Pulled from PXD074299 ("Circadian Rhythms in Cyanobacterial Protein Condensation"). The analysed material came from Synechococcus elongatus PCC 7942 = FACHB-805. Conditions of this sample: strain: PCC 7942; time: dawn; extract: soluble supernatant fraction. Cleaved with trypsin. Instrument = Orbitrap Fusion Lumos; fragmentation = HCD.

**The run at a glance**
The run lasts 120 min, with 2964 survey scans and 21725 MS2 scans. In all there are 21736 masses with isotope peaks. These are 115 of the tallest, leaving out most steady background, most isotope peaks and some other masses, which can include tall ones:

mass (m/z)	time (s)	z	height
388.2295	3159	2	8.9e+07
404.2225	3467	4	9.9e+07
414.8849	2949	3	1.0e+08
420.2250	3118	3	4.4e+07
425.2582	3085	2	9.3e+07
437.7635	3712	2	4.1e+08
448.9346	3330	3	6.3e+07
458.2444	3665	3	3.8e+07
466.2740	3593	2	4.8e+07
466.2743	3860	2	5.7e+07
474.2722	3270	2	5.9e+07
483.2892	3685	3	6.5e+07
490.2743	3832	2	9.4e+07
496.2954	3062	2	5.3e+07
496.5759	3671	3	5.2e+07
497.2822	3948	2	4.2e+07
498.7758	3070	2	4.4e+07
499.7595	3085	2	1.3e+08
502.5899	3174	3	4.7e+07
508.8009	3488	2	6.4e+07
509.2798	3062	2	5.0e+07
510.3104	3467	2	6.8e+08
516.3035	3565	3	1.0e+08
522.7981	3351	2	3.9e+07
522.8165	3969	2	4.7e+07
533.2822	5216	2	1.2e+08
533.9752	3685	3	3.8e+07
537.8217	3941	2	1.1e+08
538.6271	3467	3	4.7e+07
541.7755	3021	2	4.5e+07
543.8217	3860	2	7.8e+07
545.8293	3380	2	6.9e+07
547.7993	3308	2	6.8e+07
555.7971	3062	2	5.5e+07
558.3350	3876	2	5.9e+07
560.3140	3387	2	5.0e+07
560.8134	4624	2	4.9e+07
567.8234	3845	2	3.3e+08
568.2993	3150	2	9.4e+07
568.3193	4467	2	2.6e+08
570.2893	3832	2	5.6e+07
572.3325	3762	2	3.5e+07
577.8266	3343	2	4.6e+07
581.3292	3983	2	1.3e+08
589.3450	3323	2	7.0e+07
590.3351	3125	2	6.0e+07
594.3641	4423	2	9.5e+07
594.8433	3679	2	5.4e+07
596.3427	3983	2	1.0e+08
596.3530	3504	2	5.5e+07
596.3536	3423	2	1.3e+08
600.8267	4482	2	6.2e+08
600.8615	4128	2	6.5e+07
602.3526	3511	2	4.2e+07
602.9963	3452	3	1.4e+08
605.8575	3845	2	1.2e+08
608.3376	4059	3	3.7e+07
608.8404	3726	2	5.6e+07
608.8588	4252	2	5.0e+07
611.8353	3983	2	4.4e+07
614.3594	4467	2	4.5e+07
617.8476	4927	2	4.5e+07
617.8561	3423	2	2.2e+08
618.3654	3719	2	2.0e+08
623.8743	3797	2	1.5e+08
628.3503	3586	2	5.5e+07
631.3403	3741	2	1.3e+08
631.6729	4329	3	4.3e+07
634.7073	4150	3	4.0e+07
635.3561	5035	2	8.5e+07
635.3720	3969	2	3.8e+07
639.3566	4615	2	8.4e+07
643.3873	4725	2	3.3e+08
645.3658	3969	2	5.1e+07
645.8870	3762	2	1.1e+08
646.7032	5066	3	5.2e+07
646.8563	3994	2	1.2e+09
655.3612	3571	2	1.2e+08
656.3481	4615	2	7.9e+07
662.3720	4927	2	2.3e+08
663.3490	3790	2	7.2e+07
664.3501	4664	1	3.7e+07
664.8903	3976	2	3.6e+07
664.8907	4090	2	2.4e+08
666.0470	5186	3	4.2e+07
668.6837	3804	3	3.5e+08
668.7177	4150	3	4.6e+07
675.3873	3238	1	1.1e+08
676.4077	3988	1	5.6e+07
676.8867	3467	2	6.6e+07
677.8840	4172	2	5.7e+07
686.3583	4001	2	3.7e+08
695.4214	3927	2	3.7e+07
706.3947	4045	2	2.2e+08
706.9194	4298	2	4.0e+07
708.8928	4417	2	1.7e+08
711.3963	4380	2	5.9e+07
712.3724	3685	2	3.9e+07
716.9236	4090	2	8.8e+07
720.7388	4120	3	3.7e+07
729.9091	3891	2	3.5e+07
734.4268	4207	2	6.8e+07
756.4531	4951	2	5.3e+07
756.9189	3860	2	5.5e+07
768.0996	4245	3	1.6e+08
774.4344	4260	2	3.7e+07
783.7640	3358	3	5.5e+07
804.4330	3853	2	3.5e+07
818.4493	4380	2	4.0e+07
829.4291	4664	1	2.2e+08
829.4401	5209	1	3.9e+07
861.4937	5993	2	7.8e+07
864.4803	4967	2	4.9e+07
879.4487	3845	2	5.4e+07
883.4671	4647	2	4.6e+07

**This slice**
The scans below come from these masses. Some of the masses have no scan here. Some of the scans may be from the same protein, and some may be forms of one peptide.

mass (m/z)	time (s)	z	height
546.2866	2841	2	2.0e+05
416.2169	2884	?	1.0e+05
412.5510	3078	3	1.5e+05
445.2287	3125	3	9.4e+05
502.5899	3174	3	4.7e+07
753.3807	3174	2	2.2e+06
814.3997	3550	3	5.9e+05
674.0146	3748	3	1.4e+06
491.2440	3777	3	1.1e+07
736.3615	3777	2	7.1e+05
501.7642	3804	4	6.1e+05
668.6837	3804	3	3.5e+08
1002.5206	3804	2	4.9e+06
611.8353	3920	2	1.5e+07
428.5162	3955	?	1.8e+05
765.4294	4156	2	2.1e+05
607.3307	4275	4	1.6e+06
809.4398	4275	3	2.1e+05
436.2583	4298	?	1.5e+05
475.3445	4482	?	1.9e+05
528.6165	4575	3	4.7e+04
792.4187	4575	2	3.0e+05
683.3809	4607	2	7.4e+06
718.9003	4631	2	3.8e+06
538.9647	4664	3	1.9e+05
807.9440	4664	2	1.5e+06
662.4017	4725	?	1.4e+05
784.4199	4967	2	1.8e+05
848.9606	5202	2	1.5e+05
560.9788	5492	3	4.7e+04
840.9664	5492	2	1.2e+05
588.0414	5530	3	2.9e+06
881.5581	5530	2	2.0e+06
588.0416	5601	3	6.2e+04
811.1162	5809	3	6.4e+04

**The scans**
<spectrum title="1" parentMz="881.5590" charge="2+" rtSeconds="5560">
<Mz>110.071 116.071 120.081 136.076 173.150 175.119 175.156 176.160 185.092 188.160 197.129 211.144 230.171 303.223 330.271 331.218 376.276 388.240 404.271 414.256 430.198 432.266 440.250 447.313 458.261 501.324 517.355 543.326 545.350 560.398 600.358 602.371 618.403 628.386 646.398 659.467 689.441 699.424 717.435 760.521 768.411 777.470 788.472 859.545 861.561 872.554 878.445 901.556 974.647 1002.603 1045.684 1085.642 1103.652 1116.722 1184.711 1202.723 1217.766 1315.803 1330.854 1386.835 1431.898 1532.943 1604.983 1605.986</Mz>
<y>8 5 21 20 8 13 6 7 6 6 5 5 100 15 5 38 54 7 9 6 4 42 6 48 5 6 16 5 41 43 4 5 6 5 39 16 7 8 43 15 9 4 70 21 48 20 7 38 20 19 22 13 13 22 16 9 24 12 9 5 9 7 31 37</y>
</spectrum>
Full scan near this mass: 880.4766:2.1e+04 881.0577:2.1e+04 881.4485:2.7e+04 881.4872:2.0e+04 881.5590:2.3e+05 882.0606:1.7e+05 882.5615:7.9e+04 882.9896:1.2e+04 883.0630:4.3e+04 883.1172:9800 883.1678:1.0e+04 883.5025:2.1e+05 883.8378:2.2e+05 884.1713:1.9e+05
Ions assigned:
- 376.276: y1
- 447.313: y2
- 560.398: y3
- 659.467: y4
- 760.521: y5
- 861.561: y6
- 974.647: y7
- 1045.684: y8
- 1116.722: y9
- 1217.766: y10
- 1330.854: y11
- 1431.898: y12
- 331.218: b1
- 432.266: b2
- 545.350: b3
- 646.398: b4
- 717.435: b5
- 788.472: b6
- 901.556: b7
- 1002.603: b8
- 1103.652: b9
- 1202.723: b10
- 1315.803: b11
- 1386.835: b12
- 414.256: b2-H2O
- 628.386: b4-H2O
- 699.424: b5-H2O
- 1085.642: b9-H2O
- 1184.711: b10-H2O
- 303.223: a1
- 404.271: a2
- 517.355: a3
- 618.403: a4
- 689.441: a5
- 872.554: prec-H2O++
- 230.171: intact tag
Ranked matches:
* (+229.16)-TTLTAAITTVLAK(+229.16) - near certain

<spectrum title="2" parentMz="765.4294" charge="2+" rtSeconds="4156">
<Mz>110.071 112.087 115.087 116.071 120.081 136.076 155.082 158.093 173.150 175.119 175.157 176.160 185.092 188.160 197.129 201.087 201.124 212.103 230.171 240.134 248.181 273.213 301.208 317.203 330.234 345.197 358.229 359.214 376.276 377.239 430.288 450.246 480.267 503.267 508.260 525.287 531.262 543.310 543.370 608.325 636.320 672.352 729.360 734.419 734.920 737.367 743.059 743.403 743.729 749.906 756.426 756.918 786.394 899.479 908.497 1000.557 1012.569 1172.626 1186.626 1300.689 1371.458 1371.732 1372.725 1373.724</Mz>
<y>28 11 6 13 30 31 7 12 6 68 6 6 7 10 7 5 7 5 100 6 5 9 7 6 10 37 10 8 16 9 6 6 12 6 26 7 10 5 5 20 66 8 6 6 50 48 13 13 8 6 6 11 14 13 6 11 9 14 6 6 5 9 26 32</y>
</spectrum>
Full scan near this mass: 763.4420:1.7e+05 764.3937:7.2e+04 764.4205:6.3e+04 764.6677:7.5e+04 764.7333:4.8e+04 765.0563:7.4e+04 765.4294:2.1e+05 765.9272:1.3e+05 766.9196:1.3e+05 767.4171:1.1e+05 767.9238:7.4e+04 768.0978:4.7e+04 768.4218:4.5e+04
Ions assigned:
- 175.119: y1
- 1172.626: y11
- 358.229: b1
- 543.310: b4
- 672.352: b5
- 786.394: b6
- 899.479: b7
- 1012.569: b8
- 158.093: y1-NH3
- 330.234: a1
- 756.426: prec-H2O++
- 756.918: prec-NH3++
- 112.087: imm. R-NH3
- 230.171: intact tag
Ranked matches:
* (+229.16)-QGGAENLLLTER - near certain

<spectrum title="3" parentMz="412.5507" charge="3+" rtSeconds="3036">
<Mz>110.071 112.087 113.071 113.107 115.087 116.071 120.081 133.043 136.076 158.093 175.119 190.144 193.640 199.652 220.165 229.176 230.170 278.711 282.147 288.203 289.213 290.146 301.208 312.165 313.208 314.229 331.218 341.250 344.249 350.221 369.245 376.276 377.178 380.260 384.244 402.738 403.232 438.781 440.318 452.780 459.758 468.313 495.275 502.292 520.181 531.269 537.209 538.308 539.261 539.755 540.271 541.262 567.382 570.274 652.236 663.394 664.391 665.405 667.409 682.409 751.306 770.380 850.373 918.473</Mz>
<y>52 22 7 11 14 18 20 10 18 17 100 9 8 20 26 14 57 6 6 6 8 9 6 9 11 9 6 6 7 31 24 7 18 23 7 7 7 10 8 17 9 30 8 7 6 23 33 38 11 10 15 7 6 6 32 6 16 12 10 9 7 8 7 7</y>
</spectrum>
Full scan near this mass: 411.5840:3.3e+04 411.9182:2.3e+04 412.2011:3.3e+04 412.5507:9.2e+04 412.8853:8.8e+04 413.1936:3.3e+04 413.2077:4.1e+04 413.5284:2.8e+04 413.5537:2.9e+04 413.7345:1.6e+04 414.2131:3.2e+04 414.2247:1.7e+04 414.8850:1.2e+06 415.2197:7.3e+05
Ions assigned:
- 175.119: y1
- 290.146: y2
- 377.178: y3
- 537.209: y4
- 652.236: y5
- 751.306: y6
- 850.373: y7
- 193.640: b1++
- 350.221: b4++
- 531.269: b7++
- 158.093: y1-NH3
- 520.181: y4-NH3
- 468.313: b2-NH3
- 567.382: b3-NH3
- 682.409: b4-NH3
- 112.087: imm. R-NH3
- 133.043: imm. C(cam)
- 230.170: intact tag
Ranked matches:
* (+229.16)-RVVDC(+57.02)SDR - near certain

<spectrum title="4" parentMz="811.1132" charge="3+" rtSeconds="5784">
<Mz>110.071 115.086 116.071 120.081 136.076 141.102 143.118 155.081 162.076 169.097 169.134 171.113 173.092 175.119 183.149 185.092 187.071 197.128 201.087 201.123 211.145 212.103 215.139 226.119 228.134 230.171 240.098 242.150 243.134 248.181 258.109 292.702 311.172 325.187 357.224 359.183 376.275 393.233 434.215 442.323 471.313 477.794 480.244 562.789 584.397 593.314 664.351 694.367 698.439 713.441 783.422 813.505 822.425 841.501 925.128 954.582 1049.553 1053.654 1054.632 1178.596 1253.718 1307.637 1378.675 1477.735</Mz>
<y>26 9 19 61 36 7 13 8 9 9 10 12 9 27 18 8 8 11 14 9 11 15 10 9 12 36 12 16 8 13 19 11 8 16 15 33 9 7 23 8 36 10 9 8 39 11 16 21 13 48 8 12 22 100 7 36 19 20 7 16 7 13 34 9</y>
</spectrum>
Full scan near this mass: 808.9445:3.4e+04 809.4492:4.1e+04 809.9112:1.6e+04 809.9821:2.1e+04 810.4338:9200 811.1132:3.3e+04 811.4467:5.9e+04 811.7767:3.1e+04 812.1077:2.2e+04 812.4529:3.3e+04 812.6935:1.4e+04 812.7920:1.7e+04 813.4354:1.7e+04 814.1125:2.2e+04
Ions assigned:
- 175.119: y1
- 434.215: y3
- 694.367: y5
- 822.425: y6
- 1049.553: y8
- 1178.596: y9
- 1307.637: y10
- 1378.675: y11
- 1477.735: y12
- 471.313: b2
- 584.397: b3
- 713.441: b4
- 841.501: b5
- 954.582: b6
- 1053.654: b7
- 359.183: y2-H2O
- 813.505: a5
- 143.118: VA-CO internal
- 171.113: VA internal
- 173.092: AE-CO internal
- 201.087: AE internal
- 215.139: IE-CO internal
- 228.134: NL internal
- 240.098: EQ-H2O internal
- 242.150: QI internal
- 243.134: IE internal
- 258.109: EQ internal
- 120.081: imm. F
- 230.171: intact tag
Ranked matches:
* (+229.16)-QLIEQIVAEENLQFLGW(+15.99)R - likely

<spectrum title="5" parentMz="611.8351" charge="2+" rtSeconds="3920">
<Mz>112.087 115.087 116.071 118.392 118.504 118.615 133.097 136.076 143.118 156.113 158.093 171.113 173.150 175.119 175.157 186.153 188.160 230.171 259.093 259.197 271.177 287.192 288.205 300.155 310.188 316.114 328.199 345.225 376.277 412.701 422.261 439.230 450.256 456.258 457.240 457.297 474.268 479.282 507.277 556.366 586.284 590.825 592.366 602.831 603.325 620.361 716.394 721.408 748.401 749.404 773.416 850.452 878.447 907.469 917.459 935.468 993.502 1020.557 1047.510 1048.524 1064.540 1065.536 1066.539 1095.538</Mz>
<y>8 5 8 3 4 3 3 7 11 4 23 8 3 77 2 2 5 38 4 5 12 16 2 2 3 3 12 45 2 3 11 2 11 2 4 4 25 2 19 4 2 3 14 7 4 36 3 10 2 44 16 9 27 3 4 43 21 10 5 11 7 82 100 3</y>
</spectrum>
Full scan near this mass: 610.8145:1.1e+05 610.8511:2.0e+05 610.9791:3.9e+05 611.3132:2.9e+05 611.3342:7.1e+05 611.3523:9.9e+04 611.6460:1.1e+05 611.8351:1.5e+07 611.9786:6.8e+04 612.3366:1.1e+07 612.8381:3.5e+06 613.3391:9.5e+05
Ions assigned:
- 175.119: y1
- 288.205: y2
- 345.225: y3
- 474.268: y4
- 716.394: y6
- 773.416: y7
- 287.192: b1
- 450.256: b2
- 507.277: b3
- 620.361: b4
- 749.404: b5
- 878.447: b6
- 935.468: b7
- 158.093: y1-NH3
- 271.177: y2-NH3
- 328.199: y3-NH3
- 456.258: y4-H2O
- 457.240: y4-NH3
- 586.284: y5-NH3
- 917.459: b7-H2O
- 259.197: a1
- 422.261: a2
- 479.282: a3
- 592.366: a4
- 721.408: a5
- 850.452: a6
- 907.469: a7
- 602.831: prec-H2O++
- 143.118: GL-CO internal
- 171.113: GL internal
- 259.093: EE internal
- 300.155: GLE internal
- 316.114: EEG internal
- 112.087: imm. R-NH3
- 136.076: imm. Y
- 230.171: intact tag
- 603.325: prec-H2O++ isotope
Ranked matches:
* (+229.16)-GYGLEEGLR - near certain

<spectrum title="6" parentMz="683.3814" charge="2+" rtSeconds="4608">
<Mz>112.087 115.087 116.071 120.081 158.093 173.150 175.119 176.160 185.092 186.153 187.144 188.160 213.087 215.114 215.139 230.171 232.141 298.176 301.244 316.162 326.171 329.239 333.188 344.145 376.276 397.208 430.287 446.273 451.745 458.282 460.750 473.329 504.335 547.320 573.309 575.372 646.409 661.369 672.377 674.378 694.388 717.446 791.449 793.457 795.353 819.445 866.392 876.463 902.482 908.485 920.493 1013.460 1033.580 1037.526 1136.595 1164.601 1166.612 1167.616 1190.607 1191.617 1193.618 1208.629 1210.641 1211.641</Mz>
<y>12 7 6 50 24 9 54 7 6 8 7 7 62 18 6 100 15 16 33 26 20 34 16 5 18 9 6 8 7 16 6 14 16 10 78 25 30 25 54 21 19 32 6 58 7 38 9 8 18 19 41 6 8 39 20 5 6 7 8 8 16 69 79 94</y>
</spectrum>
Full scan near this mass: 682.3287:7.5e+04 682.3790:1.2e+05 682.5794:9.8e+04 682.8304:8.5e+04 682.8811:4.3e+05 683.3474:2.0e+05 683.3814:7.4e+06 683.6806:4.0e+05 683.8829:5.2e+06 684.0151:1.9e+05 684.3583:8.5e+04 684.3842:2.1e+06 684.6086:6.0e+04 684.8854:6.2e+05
Ions assigned:
- 175.119: y1
- 232.141: y2
- 333.188: y3
- 446.273: y4
- 547.320: y5
- 694.388: y6
- 793.457: y7
- 908.485: y8
- 1037.526: y9
- 329.239: b1
- 458.282: b2
- 573.309: b3
- 672.377: b4
- 819.445: b5
- 920.493: b6
- 1033.580: b7
- 158.093: y1-NH3
- 215.114: y2-NH3
- 316.162: y3-NH3
- 902.482: b6-H2O
- 301.244: a1
- 430.287: a2
- 791.449: a5
- 674.378: prec-H2O++
- 187.144: TI-CO internal
- 215.139: TI internal
- 344.145: EDV internal
- 112.087: imm. R-NH3
- 120.081: imm. F
- 230.171: intact tag
Ranked matches:
* (+229.16)-VEDVFTITGR - near certain

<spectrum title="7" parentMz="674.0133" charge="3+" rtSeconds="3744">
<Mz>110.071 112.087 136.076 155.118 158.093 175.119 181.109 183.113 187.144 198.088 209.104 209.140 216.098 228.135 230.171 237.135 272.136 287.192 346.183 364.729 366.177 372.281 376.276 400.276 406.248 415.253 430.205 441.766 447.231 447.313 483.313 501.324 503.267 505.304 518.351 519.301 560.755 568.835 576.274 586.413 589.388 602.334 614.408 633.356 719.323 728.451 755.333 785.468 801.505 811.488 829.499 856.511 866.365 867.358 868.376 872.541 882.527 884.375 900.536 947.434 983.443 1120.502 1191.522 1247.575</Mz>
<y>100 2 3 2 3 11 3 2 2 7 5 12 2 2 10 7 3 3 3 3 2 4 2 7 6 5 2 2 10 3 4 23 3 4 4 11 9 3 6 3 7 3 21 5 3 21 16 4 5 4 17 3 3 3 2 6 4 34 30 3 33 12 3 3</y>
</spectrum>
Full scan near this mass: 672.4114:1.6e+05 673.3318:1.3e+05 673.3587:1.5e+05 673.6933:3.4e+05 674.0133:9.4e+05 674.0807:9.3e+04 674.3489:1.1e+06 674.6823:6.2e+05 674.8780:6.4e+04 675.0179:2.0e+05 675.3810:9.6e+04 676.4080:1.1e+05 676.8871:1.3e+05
Ions assigned: no ion series assigned
Ranked matches: none found

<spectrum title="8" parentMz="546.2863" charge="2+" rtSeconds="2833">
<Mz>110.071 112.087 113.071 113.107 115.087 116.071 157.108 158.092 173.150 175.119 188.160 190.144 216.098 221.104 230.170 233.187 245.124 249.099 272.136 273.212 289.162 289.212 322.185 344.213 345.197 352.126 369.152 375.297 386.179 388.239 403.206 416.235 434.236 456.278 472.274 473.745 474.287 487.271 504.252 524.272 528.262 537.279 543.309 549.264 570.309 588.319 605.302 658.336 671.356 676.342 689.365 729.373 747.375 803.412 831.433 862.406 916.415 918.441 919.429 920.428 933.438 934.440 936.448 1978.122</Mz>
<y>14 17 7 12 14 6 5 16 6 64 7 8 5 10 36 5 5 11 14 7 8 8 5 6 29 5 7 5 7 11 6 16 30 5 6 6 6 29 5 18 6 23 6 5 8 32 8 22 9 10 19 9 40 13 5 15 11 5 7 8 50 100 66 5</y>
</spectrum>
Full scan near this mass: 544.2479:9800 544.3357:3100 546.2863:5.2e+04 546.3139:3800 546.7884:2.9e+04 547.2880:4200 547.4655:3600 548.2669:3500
Ions assigned:
- 175.119: y1
- 289.162: y2
- 403.206: y3
- 504.252: y4
- 605.302: y5
- 676.342: y6
- 747.375: y7
- 345.197: b1
- 416.235: b2
- 487.271: b3
- 588.319: b4
- 689.365: b5
- 803.412: b6
- 157.108: y1-H2O
- 158.092: y1-NH3
- 272.136: y2-NH3
- 386.179: y3-NH3
- 570.309: b4-H2O
- 671.356: b5-H2O
- 388.239: a2
- 537.279: prec-H2O++
- 216.098: TN internal
- 112.087: imm. R-NH3
- 230.170: intact tag
Ranked matches:
* (+229.16)-DAATTNNR - near certain

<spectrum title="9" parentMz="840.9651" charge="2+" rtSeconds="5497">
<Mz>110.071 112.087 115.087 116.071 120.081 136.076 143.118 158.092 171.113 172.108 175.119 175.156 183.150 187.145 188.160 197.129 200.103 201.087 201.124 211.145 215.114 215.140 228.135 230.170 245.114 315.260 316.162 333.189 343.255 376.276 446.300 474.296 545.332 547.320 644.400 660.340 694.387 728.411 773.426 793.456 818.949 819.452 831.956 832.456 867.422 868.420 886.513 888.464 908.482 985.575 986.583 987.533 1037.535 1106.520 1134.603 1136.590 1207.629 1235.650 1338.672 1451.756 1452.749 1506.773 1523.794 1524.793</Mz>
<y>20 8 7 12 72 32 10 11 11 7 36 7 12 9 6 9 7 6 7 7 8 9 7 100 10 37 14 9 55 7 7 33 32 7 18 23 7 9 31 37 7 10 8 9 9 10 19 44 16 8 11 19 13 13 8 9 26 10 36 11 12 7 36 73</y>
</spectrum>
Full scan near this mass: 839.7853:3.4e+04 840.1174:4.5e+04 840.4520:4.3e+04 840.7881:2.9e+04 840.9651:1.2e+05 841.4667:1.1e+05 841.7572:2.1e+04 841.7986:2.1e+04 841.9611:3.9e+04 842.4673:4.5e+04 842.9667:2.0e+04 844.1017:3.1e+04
Relative to scan 6, the neutral mass is about 315.17 Da heavier. The peaks in common include scan 6's y1, y3, y5, y6, y7, y8 and y9. Moved by the same mass: scan 6's b1 to 644.400 (b4 here), b3 to 888.464 (b6 here), b4 to 987.533 (b7 here), b5 to 1134.603 (b8 here), b6 to 1235.650 (b9 here).
Ions assigned:
- 175.119: y1
- 333.189: y3
- 547.320: y5
- 694.387: y6
- 793.456: y7
- 908.482: y8
- 1037.535: y9
- 1136.590: y10
- 1207.629: y11
- 1338.672: y12
- 343.255: b1
- 474.296: b2
- 545.332: b3
- 644.400: b4
- 888.464: b6
- 987.533: b7
- 1134.603: b8
- 1235.650: b9
- 158.092: y1-NH3
- 215.114: y2-NH3
- 316.162: y3-NH3
- 315.260: a1
- 446.300: a2
- 831.956: prec-H2O++
- 832.456: prec-NH3++
- 143.118: AV-CO internal
- 171.113: AV internal
- 187.145: TI-CO internal
- 197.129: TI-H2O internal
- 215.140: TI internal
- 112.087: imm. R-NH3
- 120.081: imm. F
- 230.170: intact tag
Ranked matches:
* (+229.16)-LMAVEDVFTITGR - near certain

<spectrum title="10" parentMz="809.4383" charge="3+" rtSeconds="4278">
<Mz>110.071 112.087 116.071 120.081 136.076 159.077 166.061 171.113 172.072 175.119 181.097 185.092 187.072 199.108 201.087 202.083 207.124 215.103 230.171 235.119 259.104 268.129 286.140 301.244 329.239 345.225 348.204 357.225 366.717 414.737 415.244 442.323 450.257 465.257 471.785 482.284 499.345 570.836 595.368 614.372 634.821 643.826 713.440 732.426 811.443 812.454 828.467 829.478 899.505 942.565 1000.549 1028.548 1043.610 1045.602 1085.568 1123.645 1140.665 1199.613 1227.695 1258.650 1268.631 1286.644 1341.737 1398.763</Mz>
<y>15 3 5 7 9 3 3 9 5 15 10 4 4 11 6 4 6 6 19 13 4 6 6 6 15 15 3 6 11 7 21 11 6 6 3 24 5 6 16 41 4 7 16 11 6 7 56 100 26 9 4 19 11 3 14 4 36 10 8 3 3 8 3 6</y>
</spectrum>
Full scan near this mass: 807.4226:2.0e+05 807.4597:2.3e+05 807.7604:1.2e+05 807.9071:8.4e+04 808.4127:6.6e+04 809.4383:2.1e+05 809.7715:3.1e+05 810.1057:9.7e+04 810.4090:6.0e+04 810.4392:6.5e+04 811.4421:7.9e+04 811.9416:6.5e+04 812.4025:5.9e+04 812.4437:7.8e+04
Ions assigned:
- 175.119: y1
- 345.225: y3
- 482.284: y4
- 595.368: y5
- 732.426: y6
- 366.717: y6++
- 829.478: y7
- 415.244: y7++
- 942.565: y8
- 471.785: y8++
- 1043.610: y9
- 1140.665: y10
- 570.836: y10++
- 1227.695: y11
- 1341.737: y12
- 1398.763: y13
- 329.239: b1
- 442.323: b2
- 499.345: b3
- 614.372: b4
- 713.440: b5
- 828.467: b6
- 899.505: b7
- 1028.548: b8
- 1085.568: b9
- 1199.613: b10
- 1286.644: b11
- 465.257: y4-NH3
- 812.454: y7-NH3
- 1123.645: y10-NH3
- 1268.631: b11-H2O
- 301.244: a1
- 1000.549: a8
- 1258.650: a11
- 159.077: DA-CO internal
- 171.113: LG internal
- 172.072: GN internal
- 181.097: PT-H2O internal
- 185.092: SP internal
- 187.072: DA internal
- 199.108: PT internal
- 201.087: AE internal
- 202.083: NS internal
- 207.124: PH-CO internal
- 215.103: DV internal
- 235.119: PH internal
- 259.104: GNS internal
- 286.140: LGD internal
- 348.204: LPH internal
- 110.071: imm. H
- 112.087: imm. R-NH3
- 230.171: intact tag
Ranked matches:
* (+229.16)-VLGDVDAEGNSPTLPHLHGLR - near certain

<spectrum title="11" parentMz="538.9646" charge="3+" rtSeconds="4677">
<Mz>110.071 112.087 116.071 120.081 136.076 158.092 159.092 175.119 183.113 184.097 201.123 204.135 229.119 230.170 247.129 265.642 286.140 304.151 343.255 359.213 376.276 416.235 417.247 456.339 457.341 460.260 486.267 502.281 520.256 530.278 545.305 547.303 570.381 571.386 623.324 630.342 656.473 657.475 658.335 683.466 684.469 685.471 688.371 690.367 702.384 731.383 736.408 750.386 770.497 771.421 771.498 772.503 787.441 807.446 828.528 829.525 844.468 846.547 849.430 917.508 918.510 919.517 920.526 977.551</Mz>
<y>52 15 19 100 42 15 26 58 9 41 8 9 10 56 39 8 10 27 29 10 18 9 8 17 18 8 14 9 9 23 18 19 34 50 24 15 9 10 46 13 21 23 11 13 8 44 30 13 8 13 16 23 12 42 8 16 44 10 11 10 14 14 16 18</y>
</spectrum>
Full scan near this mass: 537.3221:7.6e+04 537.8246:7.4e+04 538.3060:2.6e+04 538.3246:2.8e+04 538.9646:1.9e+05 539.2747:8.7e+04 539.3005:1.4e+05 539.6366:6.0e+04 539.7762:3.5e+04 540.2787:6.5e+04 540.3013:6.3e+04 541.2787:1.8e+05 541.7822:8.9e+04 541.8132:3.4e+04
Ions assigned:
- 175.119: y1
- 417.247: y3
- 545.305: y4
- 731.383: y5
- 844.468: y6
- 359.213: b1
- 416.235: b2
- 530.278: b3
- 658.335: b4
- 771.421: b5
- 158.092: y1-NH3
- 502.281: a3
- 630.342: a4
- 112.087: imm. R-NH3
- 159.092: imm. W
- 230.170: intact tag
Ranked matches:
* (+229.16)-EGNQILWQLER - near certain

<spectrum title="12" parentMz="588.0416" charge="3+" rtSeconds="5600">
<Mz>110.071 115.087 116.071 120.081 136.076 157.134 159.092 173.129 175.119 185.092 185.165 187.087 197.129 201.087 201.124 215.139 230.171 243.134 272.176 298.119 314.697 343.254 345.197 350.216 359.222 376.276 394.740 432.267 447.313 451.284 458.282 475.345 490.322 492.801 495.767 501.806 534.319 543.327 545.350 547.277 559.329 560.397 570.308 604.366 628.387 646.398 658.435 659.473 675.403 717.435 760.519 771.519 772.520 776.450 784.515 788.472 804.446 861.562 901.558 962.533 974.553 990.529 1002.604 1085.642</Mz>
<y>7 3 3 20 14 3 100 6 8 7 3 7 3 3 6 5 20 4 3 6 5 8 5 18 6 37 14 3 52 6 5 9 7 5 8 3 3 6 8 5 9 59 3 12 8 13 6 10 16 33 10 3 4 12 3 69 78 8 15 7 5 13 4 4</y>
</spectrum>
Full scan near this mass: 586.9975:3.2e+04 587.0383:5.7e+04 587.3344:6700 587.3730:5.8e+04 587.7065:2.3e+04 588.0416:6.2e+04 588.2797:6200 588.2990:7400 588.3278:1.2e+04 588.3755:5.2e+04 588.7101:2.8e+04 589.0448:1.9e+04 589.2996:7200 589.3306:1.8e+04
Same neutral mass as scan 1, at another charge. Recurring here: scan 1's b7, b8, y1, y2, y3, y4, y5 and y6.
Ions assigned:
- 376.276: y1
- 447.313: y2
- 560.397: y3
- 659.473: y4
- 760.519: y5
- 861.562: y6
- 432.267: b2
- 545.350: b3
- 646.398: b4
- 717.435: b5
- 788.472: b6
- 901.558: b7
- 1002.604: b8
- 628.387: b4-H2O
- 1085.642: b9-H2O
- 230.171: intact tag
Ranked matches:
* (+229.16)-TTLTAAITTVLAK(+229.16) - near certain

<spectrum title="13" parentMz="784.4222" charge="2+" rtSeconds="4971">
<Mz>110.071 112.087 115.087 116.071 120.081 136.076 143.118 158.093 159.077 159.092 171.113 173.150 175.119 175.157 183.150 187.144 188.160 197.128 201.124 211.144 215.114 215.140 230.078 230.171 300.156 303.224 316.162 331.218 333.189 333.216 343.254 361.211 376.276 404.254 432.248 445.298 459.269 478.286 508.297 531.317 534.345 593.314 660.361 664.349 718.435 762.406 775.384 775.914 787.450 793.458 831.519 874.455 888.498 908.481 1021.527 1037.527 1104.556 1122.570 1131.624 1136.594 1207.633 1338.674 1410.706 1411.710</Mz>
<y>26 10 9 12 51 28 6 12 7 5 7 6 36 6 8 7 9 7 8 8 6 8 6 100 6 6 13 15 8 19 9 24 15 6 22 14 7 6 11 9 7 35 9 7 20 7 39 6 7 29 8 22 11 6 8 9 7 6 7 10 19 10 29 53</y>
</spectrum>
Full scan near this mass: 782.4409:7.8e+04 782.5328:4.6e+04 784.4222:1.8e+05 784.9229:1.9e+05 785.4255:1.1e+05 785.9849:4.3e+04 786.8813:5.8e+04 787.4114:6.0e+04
Relative to scan 9, this peptide measures about 113.09 Da lighter. The peaks in common include scan 9's y1, y3, y7, y8, y9, y10 and y11. Moved by the same mass: scan 9's b2 to 361.211 (b1 here), b3 to 432.248 (b2 here), b4 to 531.317 (b3 here), b6 to 775.384 (b5 here), b7 to 874.455 (b6 here).
Ions assigned:
- 175.119: y1
- 333.189: y3
- 793.458: y7
- 908.481: y8
- 1037.527: y9
- 1136.594: y10
- 1207.633: y11
- 361.211: b1
- 432.248: b2
- 531.317: b3
- 660.361: b4
- 775.384: b5
- 874.455: b6
- 1021.527: b7
- 1122.570: b8
- 158.093: y1-NH3
- 215.114: y2-NH3
- 316.162: y3-NH3
- 1104.556: b8-H2O
- 333.216: a1
- 404.254: a2
- 775.914: prec-NH3++
- 300.156: AVE internal
- 112.087: imm. R-NH3
- 120.081: imm. F
- 230.171: intact tag
Ranked matches:
* (+229.16)-MAVEDVFTITGR - near certain

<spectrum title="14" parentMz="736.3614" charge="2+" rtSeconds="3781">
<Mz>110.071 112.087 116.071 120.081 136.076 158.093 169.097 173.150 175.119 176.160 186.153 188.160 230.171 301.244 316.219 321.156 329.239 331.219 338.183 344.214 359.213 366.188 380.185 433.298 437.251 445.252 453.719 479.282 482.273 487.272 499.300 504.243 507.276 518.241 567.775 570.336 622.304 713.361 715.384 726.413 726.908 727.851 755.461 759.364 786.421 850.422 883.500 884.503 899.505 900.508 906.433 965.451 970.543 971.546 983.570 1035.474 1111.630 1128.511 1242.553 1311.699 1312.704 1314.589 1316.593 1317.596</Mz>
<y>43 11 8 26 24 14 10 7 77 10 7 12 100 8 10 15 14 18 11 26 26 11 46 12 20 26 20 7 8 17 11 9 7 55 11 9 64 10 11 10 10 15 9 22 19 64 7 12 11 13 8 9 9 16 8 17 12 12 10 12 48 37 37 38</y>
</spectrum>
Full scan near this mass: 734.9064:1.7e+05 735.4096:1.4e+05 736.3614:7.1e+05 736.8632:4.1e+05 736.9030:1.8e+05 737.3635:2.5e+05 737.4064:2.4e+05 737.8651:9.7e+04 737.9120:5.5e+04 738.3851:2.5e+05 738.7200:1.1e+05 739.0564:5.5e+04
Ions assigned:
- 175.119: y1
- 338.183: y2
- 437.251: y3
- 713.361: y5
- 850.422: y6
- 965.451: y7
- 1128.511: y8
- 344.214: b1
- 507.276: b2
- 622.304: b3
- 759.364: b4
- 380.185: b4++
- 906.433: b5
- 453.719: b5++
- 1035.474: b6
- 518.241: b6++
- 567.775: b7++
- 158.093: y1-NH3
- 321.156: y2-NH3
- 316.219: a1
- 479.282: a2
- 727.851: prec-NH3++
- 110.071: imm. H
- 112.087: imm. R-NH3
- 120.081: imm. F
- 136.076: imm. Y
- 230.171: intact tag
Ranked matches:
* (+229.16)-NYDHFEVYR - near certain
Another precursor seems to contribute: (+229.16)-EQVEAIAPAVGR (2+), giving b2 487.272, y5 499.300, y6 570.336, b4 715.384, b5 786.421, y9 883.500, b6 899.505, b7 970.543

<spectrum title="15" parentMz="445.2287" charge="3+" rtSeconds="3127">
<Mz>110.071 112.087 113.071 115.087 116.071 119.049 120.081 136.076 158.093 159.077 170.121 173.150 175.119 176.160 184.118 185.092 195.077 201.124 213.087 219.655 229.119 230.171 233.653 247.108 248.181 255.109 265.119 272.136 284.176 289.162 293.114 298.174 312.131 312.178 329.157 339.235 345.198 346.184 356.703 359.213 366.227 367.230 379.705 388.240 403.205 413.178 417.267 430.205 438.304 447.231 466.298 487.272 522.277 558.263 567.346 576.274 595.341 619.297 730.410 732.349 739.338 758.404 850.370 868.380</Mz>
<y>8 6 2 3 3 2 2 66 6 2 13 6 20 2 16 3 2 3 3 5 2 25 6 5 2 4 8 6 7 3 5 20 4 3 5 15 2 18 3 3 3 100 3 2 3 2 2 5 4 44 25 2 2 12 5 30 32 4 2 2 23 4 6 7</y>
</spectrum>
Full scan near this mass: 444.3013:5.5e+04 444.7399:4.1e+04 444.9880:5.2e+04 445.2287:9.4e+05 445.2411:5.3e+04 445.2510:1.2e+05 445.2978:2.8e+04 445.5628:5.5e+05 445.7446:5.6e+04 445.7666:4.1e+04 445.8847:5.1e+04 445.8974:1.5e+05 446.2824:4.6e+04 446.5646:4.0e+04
Ions assigned:
- 175.119: y1
- 289.162: y2
- 346.184: y3
- 447.231: y4
- 576.274: y5
- 739.338: y6
- 868.380: y7
- 367.230: b1
- 184.118: b1++
- 466.298: b2
- 233.653: b2++
- 595.341: b3
- 298.174: b3++
- 758.404: b4
- 379.705: b4++
- 158.093: y1-NH3
- 272.136: y2-NH3
- 329.157: y3-NH3
- 430.205: y4-NH3
- 558.263: y5-H2O
- 850.370: y7-H2O
- 339.235: a1
- 438.304: a2
- 567.346: a3
- 730.410: a4
- 159.077: TG internal
- 201.124: VE-CO internal
- 229.119: VE internal
- 265.119: EY-CO internal
- 293.114: EY internal
- 110.071: imm. H
- 112.087: imm. R-NH3
- 136.076: imm. Y
- 230.171: intact tag
Ranked matches:
* (+229.16)-HVEYETGNR - near certain

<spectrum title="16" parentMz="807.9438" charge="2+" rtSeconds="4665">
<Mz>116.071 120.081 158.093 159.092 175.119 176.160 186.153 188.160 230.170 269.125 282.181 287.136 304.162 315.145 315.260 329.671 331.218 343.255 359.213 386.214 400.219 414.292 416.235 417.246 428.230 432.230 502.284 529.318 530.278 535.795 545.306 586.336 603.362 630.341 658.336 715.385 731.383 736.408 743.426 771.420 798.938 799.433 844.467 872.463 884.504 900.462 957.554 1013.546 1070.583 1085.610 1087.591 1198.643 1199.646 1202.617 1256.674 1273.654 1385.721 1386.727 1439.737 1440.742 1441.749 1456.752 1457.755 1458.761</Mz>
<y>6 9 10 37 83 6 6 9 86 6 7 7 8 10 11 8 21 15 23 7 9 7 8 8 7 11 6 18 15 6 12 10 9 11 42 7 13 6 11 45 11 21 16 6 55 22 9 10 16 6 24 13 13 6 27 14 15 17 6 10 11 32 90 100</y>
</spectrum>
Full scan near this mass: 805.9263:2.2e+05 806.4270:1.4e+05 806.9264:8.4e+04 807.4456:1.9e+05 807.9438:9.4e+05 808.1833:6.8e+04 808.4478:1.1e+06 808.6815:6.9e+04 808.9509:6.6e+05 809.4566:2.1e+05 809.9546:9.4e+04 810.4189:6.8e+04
The same neutral mass as scan 11, in a different charge state and at about the same time. The peaks in common include scan 11's b3, b4, b5, y1, y3, y4, y5 and y6.
Ions assigned:
- 175.119: y1
- 304.162: y2
- 417.246: y3
- 545.306: y4
- 731.383: y5
- 844.467: y6
- 957.554: y7
- 1085.610: y8
- 1199.646: y9
- 1256.674: y10
- 359.213: b1
- 416.235: b2
- 530.278: b3
- 658.336: b4
- 771.420: b5
- 884.504: b6
- 1070.583: b7
- 1198.643: b8
- 158.093: y1-NH3
- 287.136: y2-NH3
- 400.219: y3-NH3
- 331.218: a1
- 502.284: a3
- 630.341: a4
- 743.426: a5
- 798.938: prec-H2O++
- 799.433: prec-NH3++
- 315.145: WQ internal
- 428.230: LWQ internal
- 159.092: imm. W
- 230.170: intact tag
Ranked matches:
* (+229.16)-EGNQILWQLER - near certain

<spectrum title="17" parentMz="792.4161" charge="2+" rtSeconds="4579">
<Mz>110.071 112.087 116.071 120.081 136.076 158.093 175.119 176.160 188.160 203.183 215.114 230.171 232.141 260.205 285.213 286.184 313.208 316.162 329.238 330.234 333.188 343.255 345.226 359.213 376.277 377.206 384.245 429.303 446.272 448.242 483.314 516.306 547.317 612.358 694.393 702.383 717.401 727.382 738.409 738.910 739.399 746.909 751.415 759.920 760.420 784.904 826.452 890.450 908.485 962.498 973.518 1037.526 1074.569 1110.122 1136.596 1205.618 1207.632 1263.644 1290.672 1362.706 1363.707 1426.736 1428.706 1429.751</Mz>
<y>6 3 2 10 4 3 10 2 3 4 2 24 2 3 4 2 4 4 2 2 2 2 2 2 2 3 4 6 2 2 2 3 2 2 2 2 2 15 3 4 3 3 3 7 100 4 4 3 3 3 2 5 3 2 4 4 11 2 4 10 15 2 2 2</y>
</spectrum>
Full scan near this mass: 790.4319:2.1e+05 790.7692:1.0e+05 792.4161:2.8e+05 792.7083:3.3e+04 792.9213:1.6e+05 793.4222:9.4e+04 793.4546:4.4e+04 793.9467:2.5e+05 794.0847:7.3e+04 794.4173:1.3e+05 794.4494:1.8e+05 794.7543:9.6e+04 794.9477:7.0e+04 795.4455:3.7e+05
Compared with scan 13, the neutral mass is about 15.99 Da heavier. Shared peaks include that scan's y1, y3, y8, y10 and y11. Moved by the same mass: scan 13's b1 to 377.206, b2 to 448.242, b3 to 547.317, b6 to 890.450, b7 to 1037.526.
Ions assigned:
- 175.119: y1
- 232.141: y2
- 333.188: y3
- 446.272: y4
- 694.393: y6
- 908.485: y8
- 1136.596: y10
- 1207.632: y11
- 377.206: b1
- 448.242: b2
- 547.317: b3
- 890.450: b6
- 1037.526: b7
- 158.093: y1-NH3
- 215.114: y2-NH3
- 316.162: y3-NH3
- 384.245: b2-CH4SO
- 483.314: b3-CH4SO
- 612.358: b4-CH4SO
- 727.382: b5-CH4SO
- 826.452: b6-CH4SO
- 973.518: b7-CH4SO
- 1074.569: b8-CH4SO
- 760.420: prec-CH4SO++
- 112.087: imm. R-NH3
- 120.081: imm. F
- 230.171: intact tag
Ranked matches:
* (+229.16)-M(+15.99)AVEDVFTITGR - near certain

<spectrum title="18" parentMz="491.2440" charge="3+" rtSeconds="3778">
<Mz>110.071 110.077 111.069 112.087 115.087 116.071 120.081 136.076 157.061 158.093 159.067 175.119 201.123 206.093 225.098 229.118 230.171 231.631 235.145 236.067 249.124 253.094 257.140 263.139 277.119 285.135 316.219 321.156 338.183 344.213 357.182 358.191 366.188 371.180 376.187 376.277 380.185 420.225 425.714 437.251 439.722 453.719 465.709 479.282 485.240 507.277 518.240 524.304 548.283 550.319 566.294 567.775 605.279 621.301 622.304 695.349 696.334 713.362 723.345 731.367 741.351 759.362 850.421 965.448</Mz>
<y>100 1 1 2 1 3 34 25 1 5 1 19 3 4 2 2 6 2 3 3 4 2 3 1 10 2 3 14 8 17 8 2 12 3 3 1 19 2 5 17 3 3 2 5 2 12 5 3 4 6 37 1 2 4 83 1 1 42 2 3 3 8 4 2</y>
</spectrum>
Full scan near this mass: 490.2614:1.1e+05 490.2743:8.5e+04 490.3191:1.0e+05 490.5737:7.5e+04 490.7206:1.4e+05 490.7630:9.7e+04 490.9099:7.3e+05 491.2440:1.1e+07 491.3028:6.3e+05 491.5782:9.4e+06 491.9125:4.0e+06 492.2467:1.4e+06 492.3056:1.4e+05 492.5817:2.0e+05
Same neutral mass as scan 14, at another charge and at about the same time. The peaks in common include scan 14's b6++, b7++, y1, y2, y3, y5, y6 and y7.
Ions assigned:
- 175.119: y1
- 338.183: y2
- 437.251: y3
- 566.294: y4
- 713.362: y5
- 357.182: y5++
- 850.421: y6
- 425.714: y6++
- 965.448: y7
- 344.213: b1
- 507.277: b2
- 622.304: b3
- 759.362: b4
- 380.185: b4++
- 453.719: b5++
- 518.240: b6++
- 567.775: b7++
- 158.093: y1-NH3
- 321.156: y2-NH3
- 420.225: y3-NH3
- 548.283: y4-H2O
- 695.349: y5-H2O
- 696.334: y5-NH3
- 605.279: b3-NH3
- 741.351: b4-H2O
- 371.180: b4-H2O++
- 316.219: a1
- 479.282: a2
- 731.367: a4
- 485.240: prec-H2O+++
- 201.123: EV-CO internal
- 225.098: DH-CO internal
- 229.118: EV internal
- 235.145: VY-CO internal
- 249.124: FE-CO internal
- 253.094: DH internal
- 257.140: HF-CO internal
- 263.139: VY internal
- 277.119: FE internal
- 285.135: HF internal
- 376.187: FEV internal
- 110.071: imm. H
- 112.087: imm. R-NH3
- 120.081: imm. F
- 136.076: imm. Y
- 230.171: intact tag
Ranked matches:
* (+229.16)-NYDHFEVYR - near certain

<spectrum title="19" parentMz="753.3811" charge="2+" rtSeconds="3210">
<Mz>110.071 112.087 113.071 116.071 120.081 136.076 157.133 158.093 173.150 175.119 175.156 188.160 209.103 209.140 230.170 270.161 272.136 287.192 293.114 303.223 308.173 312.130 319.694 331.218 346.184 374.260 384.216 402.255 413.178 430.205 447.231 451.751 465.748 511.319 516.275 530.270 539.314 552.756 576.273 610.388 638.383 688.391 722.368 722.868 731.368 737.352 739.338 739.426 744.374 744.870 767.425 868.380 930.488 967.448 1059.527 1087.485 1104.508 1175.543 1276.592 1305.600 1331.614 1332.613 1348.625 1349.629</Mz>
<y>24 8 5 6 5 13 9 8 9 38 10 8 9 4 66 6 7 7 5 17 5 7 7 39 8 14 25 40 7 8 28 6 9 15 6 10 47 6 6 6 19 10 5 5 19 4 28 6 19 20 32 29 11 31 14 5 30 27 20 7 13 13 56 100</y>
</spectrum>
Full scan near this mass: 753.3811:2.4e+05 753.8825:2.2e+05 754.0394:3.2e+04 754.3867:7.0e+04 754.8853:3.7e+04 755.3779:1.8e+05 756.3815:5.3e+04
Compared with scan 15, the neutral mass is about 172.08 Da heavier. Shared peaks include scan 15's y1, y3, y4, y5, y6 and y7. Moved by the same mass, divided by the ion's charge: scan 15's b1 to 539.314 (b3 here), b2 to 638.383 (b4 here), b3 to 767.425 (b5 here), b3++ to 384.216 (b5++ here), b4 to 930.488 (b6 here).
Ions assigned:
- 175.119: y1
- 346.184: y3
- 447.231: y4
- 576.273: y5
- 739.338: y6
- 868.380: y7
- 967.448: y8
- 1104.508: y9
- 552.756: y9++
- 1175.543: y10
- 331.218: b1
- 402.255: b2
- 539.314: b3
- 638.383: b4
- 767.425: b5
- 384.216: b5++
- 930.488: b6
- 465.748: b6++
- 1059.527: b7
- 530.270: b7++
- 158.093: y1-NH3
- 272.136: y2-NH3
- 430.205: y4-NH3
- 1087.485: y9-NH3
- 303.223: a1
- 374.260: a2
- 511.319: a3
- 610.388: a4
- 739.426: a5
- 744.374: prec-H2O++
- 744.870: prec-NH3++
- 209.103: AH internal
- 293.114: EY internal
- 308.173: AHV internal
- 110.071: imm. H
- 112.087: imm. R-NH3
- 136.076: imm. Y
- 230.170: intact tag
Ranked matches:
* (+229.16)-TAHVEYETGNR - near certain

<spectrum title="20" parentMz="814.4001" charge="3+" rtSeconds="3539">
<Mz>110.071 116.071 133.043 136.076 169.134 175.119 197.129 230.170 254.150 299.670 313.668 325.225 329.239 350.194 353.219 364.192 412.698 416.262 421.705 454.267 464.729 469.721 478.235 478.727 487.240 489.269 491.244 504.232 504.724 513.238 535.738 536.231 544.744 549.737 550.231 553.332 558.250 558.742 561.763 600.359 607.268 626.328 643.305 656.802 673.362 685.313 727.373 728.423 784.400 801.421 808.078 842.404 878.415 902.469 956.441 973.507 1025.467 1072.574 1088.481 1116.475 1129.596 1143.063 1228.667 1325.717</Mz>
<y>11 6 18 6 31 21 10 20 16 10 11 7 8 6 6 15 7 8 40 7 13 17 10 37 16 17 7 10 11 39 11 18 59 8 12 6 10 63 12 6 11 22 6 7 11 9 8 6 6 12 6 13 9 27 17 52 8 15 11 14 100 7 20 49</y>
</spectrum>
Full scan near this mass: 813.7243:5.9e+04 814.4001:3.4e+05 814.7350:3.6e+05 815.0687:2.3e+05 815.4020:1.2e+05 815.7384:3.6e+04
Ions assigned:
- 175.119: y1
- 416.262: y3
- 673.362: y5
- 801.421: y6
- 902.469: y7
- 973.507: y8
- 1072.574: y9
- 1129.596: y10
- 1228.667: y11
- 1325.717: y12
- 329.239: b1
- 489.269: b2
- 626.328: b3
- 313.668: b3++
- 727.373: b4
- 364.192: b4++
- 842.404: b5
- 421.705: b5++
- 956.441: b6
- 478.727: b6++
- 1116.475: b7
- 558.742: b7++
- 607.268: b8++
- 656.802: b9++
- 685.313: b10++
- 784.400: y6-NH3
- 412.698: b5-H2O++
- 469.721: b6-H2O++
- 549.737: b7-H2O++
- 550.231: b7-NH3++
- 1088.481: a7
- 169.134: PV-CO internal
- 197.129: PV internal
- 254.150: PVG internal
- 353.219: PVGV internal
- 110.071: imm. H
- 133.043: imm. C(cam)
- 230.170: intact tag
Ranked matches:
* (+229.16)-VC(+57.02)HTN(+0.98)NC(+57.02)PVGVATQQEQLR - near certain

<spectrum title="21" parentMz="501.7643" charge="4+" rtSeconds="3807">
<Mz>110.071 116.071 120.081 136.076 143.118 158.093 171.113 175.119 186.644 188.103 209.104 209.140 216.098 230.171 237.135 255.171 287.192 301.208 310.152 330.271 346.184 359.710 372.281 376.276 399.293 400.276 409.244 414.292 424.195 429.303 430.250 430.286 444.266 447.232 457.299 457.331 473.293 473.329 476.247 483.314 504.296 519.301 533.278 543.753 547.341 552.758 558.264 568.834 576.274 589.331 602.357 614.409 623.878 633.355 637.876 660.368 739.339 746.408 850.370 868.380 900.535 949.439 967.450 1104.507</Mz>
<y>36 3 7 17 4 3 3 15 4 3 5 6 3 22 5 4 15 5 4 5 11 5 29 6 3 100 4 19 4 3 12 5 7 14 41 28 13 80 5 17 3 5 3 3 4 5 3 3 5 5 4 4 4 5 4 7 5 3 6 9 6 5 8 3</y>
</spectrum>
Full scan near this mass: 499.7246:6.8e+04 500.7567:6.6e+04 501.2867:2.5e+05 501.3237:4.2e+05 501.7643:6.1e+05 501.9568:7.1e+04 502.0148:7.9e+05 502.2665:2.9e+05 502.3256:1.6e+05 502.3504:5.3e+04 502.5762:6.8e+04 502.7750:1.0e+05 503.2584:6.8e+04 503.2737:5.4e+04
Compared with scan 19, this peptide measures about 498.28 Da heavier. Shared peaks include that scan's y3, y4, y5, y6, y7, y8, y9 and y9++. Moved by the same mass, divided by the ion's charge: that scan's b2 to 900.535 (b7 here), b5++ to 633.355 (b10++ here).
Ions assigned:
- 175.119: y1
- 346.184: y3
- 447.232: y4
- 576.274: y5
- 739.339: y6
- 868.380: y7
- 967.450: y8
- 1104.507: y9
- 552.758: y9++
- 287.192: b1
- 400.276: b2
- 614.409: b4
- 900.535: b7
- 519.301: b8++
- 568.834: b9++
- 633.355: b10++
- 158.093: y1-NH3
- 558.264: y5-H2O
- 850.370: y7-H2O
- 949.439: y8-H2O
- 543.753: y9-H2O++
- 483.314: b3-H2O
- 372.281: a2
- 473.329: a3
- 188.103: NT-CO internal
- 209.104: AH internal
- 209.140: HV-CO internal
- 216.098: NT internal
- 237.135: HV internal
- 310.152: TAH internal
- 424.195: NTAH internal
- 110.071: imm. H
- 136.076: imm. Y
- 230.171: intact tag
Ranked matches:
* (+229.16)-GITINTAHVEYETGNR - near certain

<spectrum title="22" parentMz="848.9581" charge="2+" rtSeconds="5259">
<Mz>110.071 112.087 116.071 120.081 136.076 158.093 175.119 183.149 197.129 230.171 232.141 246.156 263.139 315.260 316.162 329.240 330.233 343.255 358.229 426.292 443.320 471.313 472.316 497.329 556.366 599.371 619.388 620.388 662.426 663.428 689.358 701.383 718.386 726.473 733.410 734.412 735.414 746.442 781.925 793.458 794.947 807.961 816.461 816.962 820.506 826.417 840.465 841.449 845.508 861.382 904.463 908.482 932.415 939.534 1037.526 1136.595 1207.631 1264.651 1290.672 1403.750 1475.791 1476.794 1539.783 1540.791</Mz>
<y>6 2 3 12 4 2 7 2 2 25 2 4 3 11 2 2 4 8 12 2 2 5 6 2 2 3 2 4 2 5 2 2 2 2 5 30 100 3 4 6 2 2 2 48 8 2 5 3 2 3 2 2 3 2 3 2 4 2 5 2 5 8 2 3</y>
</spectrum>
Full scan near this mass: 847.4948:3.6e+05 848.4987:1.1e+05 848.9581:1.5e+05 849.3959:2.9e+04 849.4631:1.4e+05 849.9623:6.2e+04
Compared with scan 9, this peptide measures about 15.99 Da heavier. The peaks in common include that scan's b1, y1, y7, y8, y9, y10 and y11. Moved by the same mass: scan 9's b6 to 904.463.
Ions assigned:
- 175.119: y1
- 232.141: y2
- 793.458: y7
- 908.482: y8
- 1037.526: y9
- 1136.595: y10
- 1207.631: y11
- 343.255: b1
- 904.463: b6
- 158.093: y1-NH3
- 316.162: y3-NH3
- 1290.672: y12-CH4SO
- 426.292: b2-CH4SO
- 497.329: b3-CH4SO
- 840.465: b6-CH4SO
- 939.534: b7-CH4SO
- 315.260: a1
- 816.962: prec-CH4SO++
- 112.087: imm. R-NH3
- 120.081: imm. F
- 230.171: intact tag
Ranked matches:
* (+229.16)-LM(+15.99)AVEDVFTITGR - very likely

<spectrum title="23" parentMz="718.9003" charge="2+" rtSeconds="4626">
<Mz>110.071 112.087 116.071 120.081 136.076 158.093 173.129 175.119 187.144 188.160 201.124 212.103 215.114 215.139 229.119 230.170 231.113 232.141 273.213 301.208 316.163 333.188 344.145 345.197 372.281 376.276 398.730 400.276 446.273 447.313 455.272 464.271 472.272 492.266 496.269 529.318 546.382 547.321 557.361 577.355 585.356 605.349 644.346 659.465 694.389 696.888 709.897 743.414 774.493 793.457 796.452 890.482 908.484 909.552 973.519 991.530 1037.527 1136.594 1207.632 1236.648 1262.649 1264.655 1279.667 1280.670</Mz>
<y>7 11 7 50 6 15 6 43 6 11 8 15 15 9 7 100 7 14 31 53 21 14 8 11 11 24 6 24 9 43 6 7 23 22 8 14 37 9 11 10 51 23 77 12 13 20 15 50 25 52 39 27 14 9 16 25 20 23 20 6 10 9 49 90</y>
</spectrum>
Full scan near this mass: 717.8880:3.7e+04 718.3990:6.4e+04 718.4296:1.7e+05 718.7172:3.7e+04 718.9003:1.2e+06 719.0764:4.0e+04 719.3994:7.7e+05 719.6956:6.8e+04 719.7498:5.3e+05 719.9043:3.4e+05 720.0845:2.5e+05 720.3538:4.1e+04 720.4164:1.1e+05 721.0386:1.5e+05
Against scan 6, the neutral mass is about 71.04 Da heavier. Recurring here: scan 6's y2, y3, y4, y5, y6, y7, y8 and y9. Moved by the same mass: that scan's b1 to 400.276 (b2 here), b2 to 529.318 (b3 here), b3 to 644.346 (b4 here), b4 to 743.414 (b5 here), b5 to 890.482 (b6 here).
Ions assigned:
- 175.119: y1
- 232.141: y2
- 333.188: y3
- 446.273: y4
- 547.321: y5
- 694.389: y6
- 793.457: y7
- 908.484: y8
- 1037.527: y9
- 1136.594: y10
- 301.208: b1
- 400.276: b2
- 529.318: b3
- 644.346: b4
- 743.414: b5
- 890.482: b6
- 991.530: b7
- 158.093: y1-NH3
- 215.114: y2-NH3
- 316.163: y3-NH3
- 973.519: b7-H2O
- 273.213: a1
- 372.281: a2
- 709.897: prec-H2O++
- 187.144: TI-CO internal
- 201.124: VE-CO internal
- 215.139: TI internal
- 229.119: VE internal
- 344.145: VED internal
- 112.087: imm. R-NH3
- 120.081: imm. F
- 230.170: intact tag
Ranked matches:
* (+229.16)-AVEDVFTITGR - near certain

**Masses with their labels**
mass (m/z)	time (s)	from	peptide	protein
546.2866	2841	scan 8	(+229.16)-DAATTNNR	rnhA
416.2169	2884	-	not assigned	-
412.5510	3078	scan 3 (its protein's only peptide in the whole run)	(+229.16)-RVVDC(+57.02)SDR	Pyridine nucleotide-disulphide oxidoreductase dimerisation domain-containing protein (Q31PU4) (rests on one peptide)
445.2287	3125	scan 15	(+229.16)-HVEYETGNR	tuf
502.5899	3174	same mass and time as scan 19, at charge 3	(+229.16)-TAHVEYETGNR	tuf
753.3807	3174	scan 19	(+229.16)-TAHVEYETGNR	tuf
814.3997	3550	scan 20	(+229.16)-VC(+57.02)HTN(+0.98)NC(+57.02)PVGVATQQEQLR	glutamate synthase (ferredoxin) (Q31PU9)
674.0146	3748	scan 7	not assigned	-
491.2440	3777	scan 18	(+229.16)-NYDHFEVYR	glutamate synthase (ferredoxin) (Q31PU9)
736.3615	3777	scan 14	(+229.16)-NYDHFEVYR	glutamate synthase (ferredoxin) (Q31PU9)
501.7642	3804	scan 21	(+229.16)-GITINTAHVEYETGNR	tuf
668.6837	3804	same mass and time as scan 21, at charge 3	(+229.16)-GITINTAHVEYETGNR	tuf
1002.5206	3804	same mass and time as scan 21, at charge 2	(+229.16)-GITINTAHVEYETGNR	tuf
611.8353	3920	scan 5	(+229.16)-GYGLEEGLR	kdsA
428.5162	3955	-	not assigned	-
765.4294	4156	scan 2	(+229.16)-QGGAENLLLTER	kdsA
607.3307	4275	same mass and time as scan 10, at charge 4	(+229.16)-VLGDVDAEGNSPTLPHLHGLR	glutamate synthase (ferredoxin) (Q31PU9)
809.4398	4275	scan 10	(+229.16)-VLGDVDAEGNSPTLPHLHGLR	glutamate synthase (ferredoxin) (Q31PU9)
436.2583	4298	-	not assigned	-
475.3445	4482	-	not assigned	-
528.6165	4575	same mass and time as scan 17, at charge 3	(+229.16)-M(+15.99)AVEDVFTITGR	tuf
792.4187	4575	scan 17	(+229.16)-M(+15.99)AVEDVFTITGR	tuf
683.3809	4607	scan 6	(+229.16)-VEDVFTITGR	tuf
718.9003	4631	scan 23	(+229.16)-AVEDVFTITGR	tuf
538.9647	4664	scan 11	(+229.16)-EGNQILWQLER	rnhA
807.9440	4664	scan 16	(+229.16)-EGNQILWQLER	rnhA
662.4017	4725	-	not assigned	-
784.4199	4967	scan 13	(+229.16)-MAVEDVFTITGR	tuf
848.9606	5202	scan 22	(+229.16)-LM(+15.99)AVEDVFTITGR	tuf
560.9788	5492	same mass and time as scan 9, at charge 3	(+229.16)-LMAVEDVFTITGR	tuf
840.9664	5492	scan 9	(+229.16)-LMAVEDVFTITGR	tuf
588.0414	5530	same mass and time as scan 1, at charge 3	(+229.16)-TTLTAAITTVLAK(+229.16)	tuf
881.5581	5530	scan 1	(+229.16)-TTLTAAITTVLAK(+229.16)	tuf
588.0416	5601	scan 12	(+229.16)-TTLTAAITTVLAK(+229.16)	tuf
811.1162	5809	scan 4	(+229.16)-QLIEQIVAEENLQFLGW(+15.99)R (uncertain)	glutamate synthase (ferredoxin) (Q31PU9), if the peptide is right

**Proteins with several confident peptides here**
- Scans 1, 6, 9, 12, 13, 15, 17, 19, 21, 22 and 23: 8 peptides of Elongation factor Tu (tuf, P33171). These scans cover residues 26-38, 60-75 and 222-234 of its 409 residues.
- Scans 2 and 5: 2 peptides of 2-dehydro-3-deoxyphosphooctonate aldolase (kdsA, Q31KV0). These scans cover residues 75-83 and 161-172 of its 284 residues.
- Scans 8, 11 and 16: 2 peptides of Ribonuclease H (rnhA, Q31L56). These scans cover residues 41-48 and 247-257 of its 259 residues.
- Scans 10, 14, 18 and 20: 3 peptides of glutamate synthase (ferredoxin) (Synpcc7942_0890, Q31PU9). These scans cover residues 842-850, 932-952 and 1161-1179 of its 1536 residues. Scan 4 may belong here too.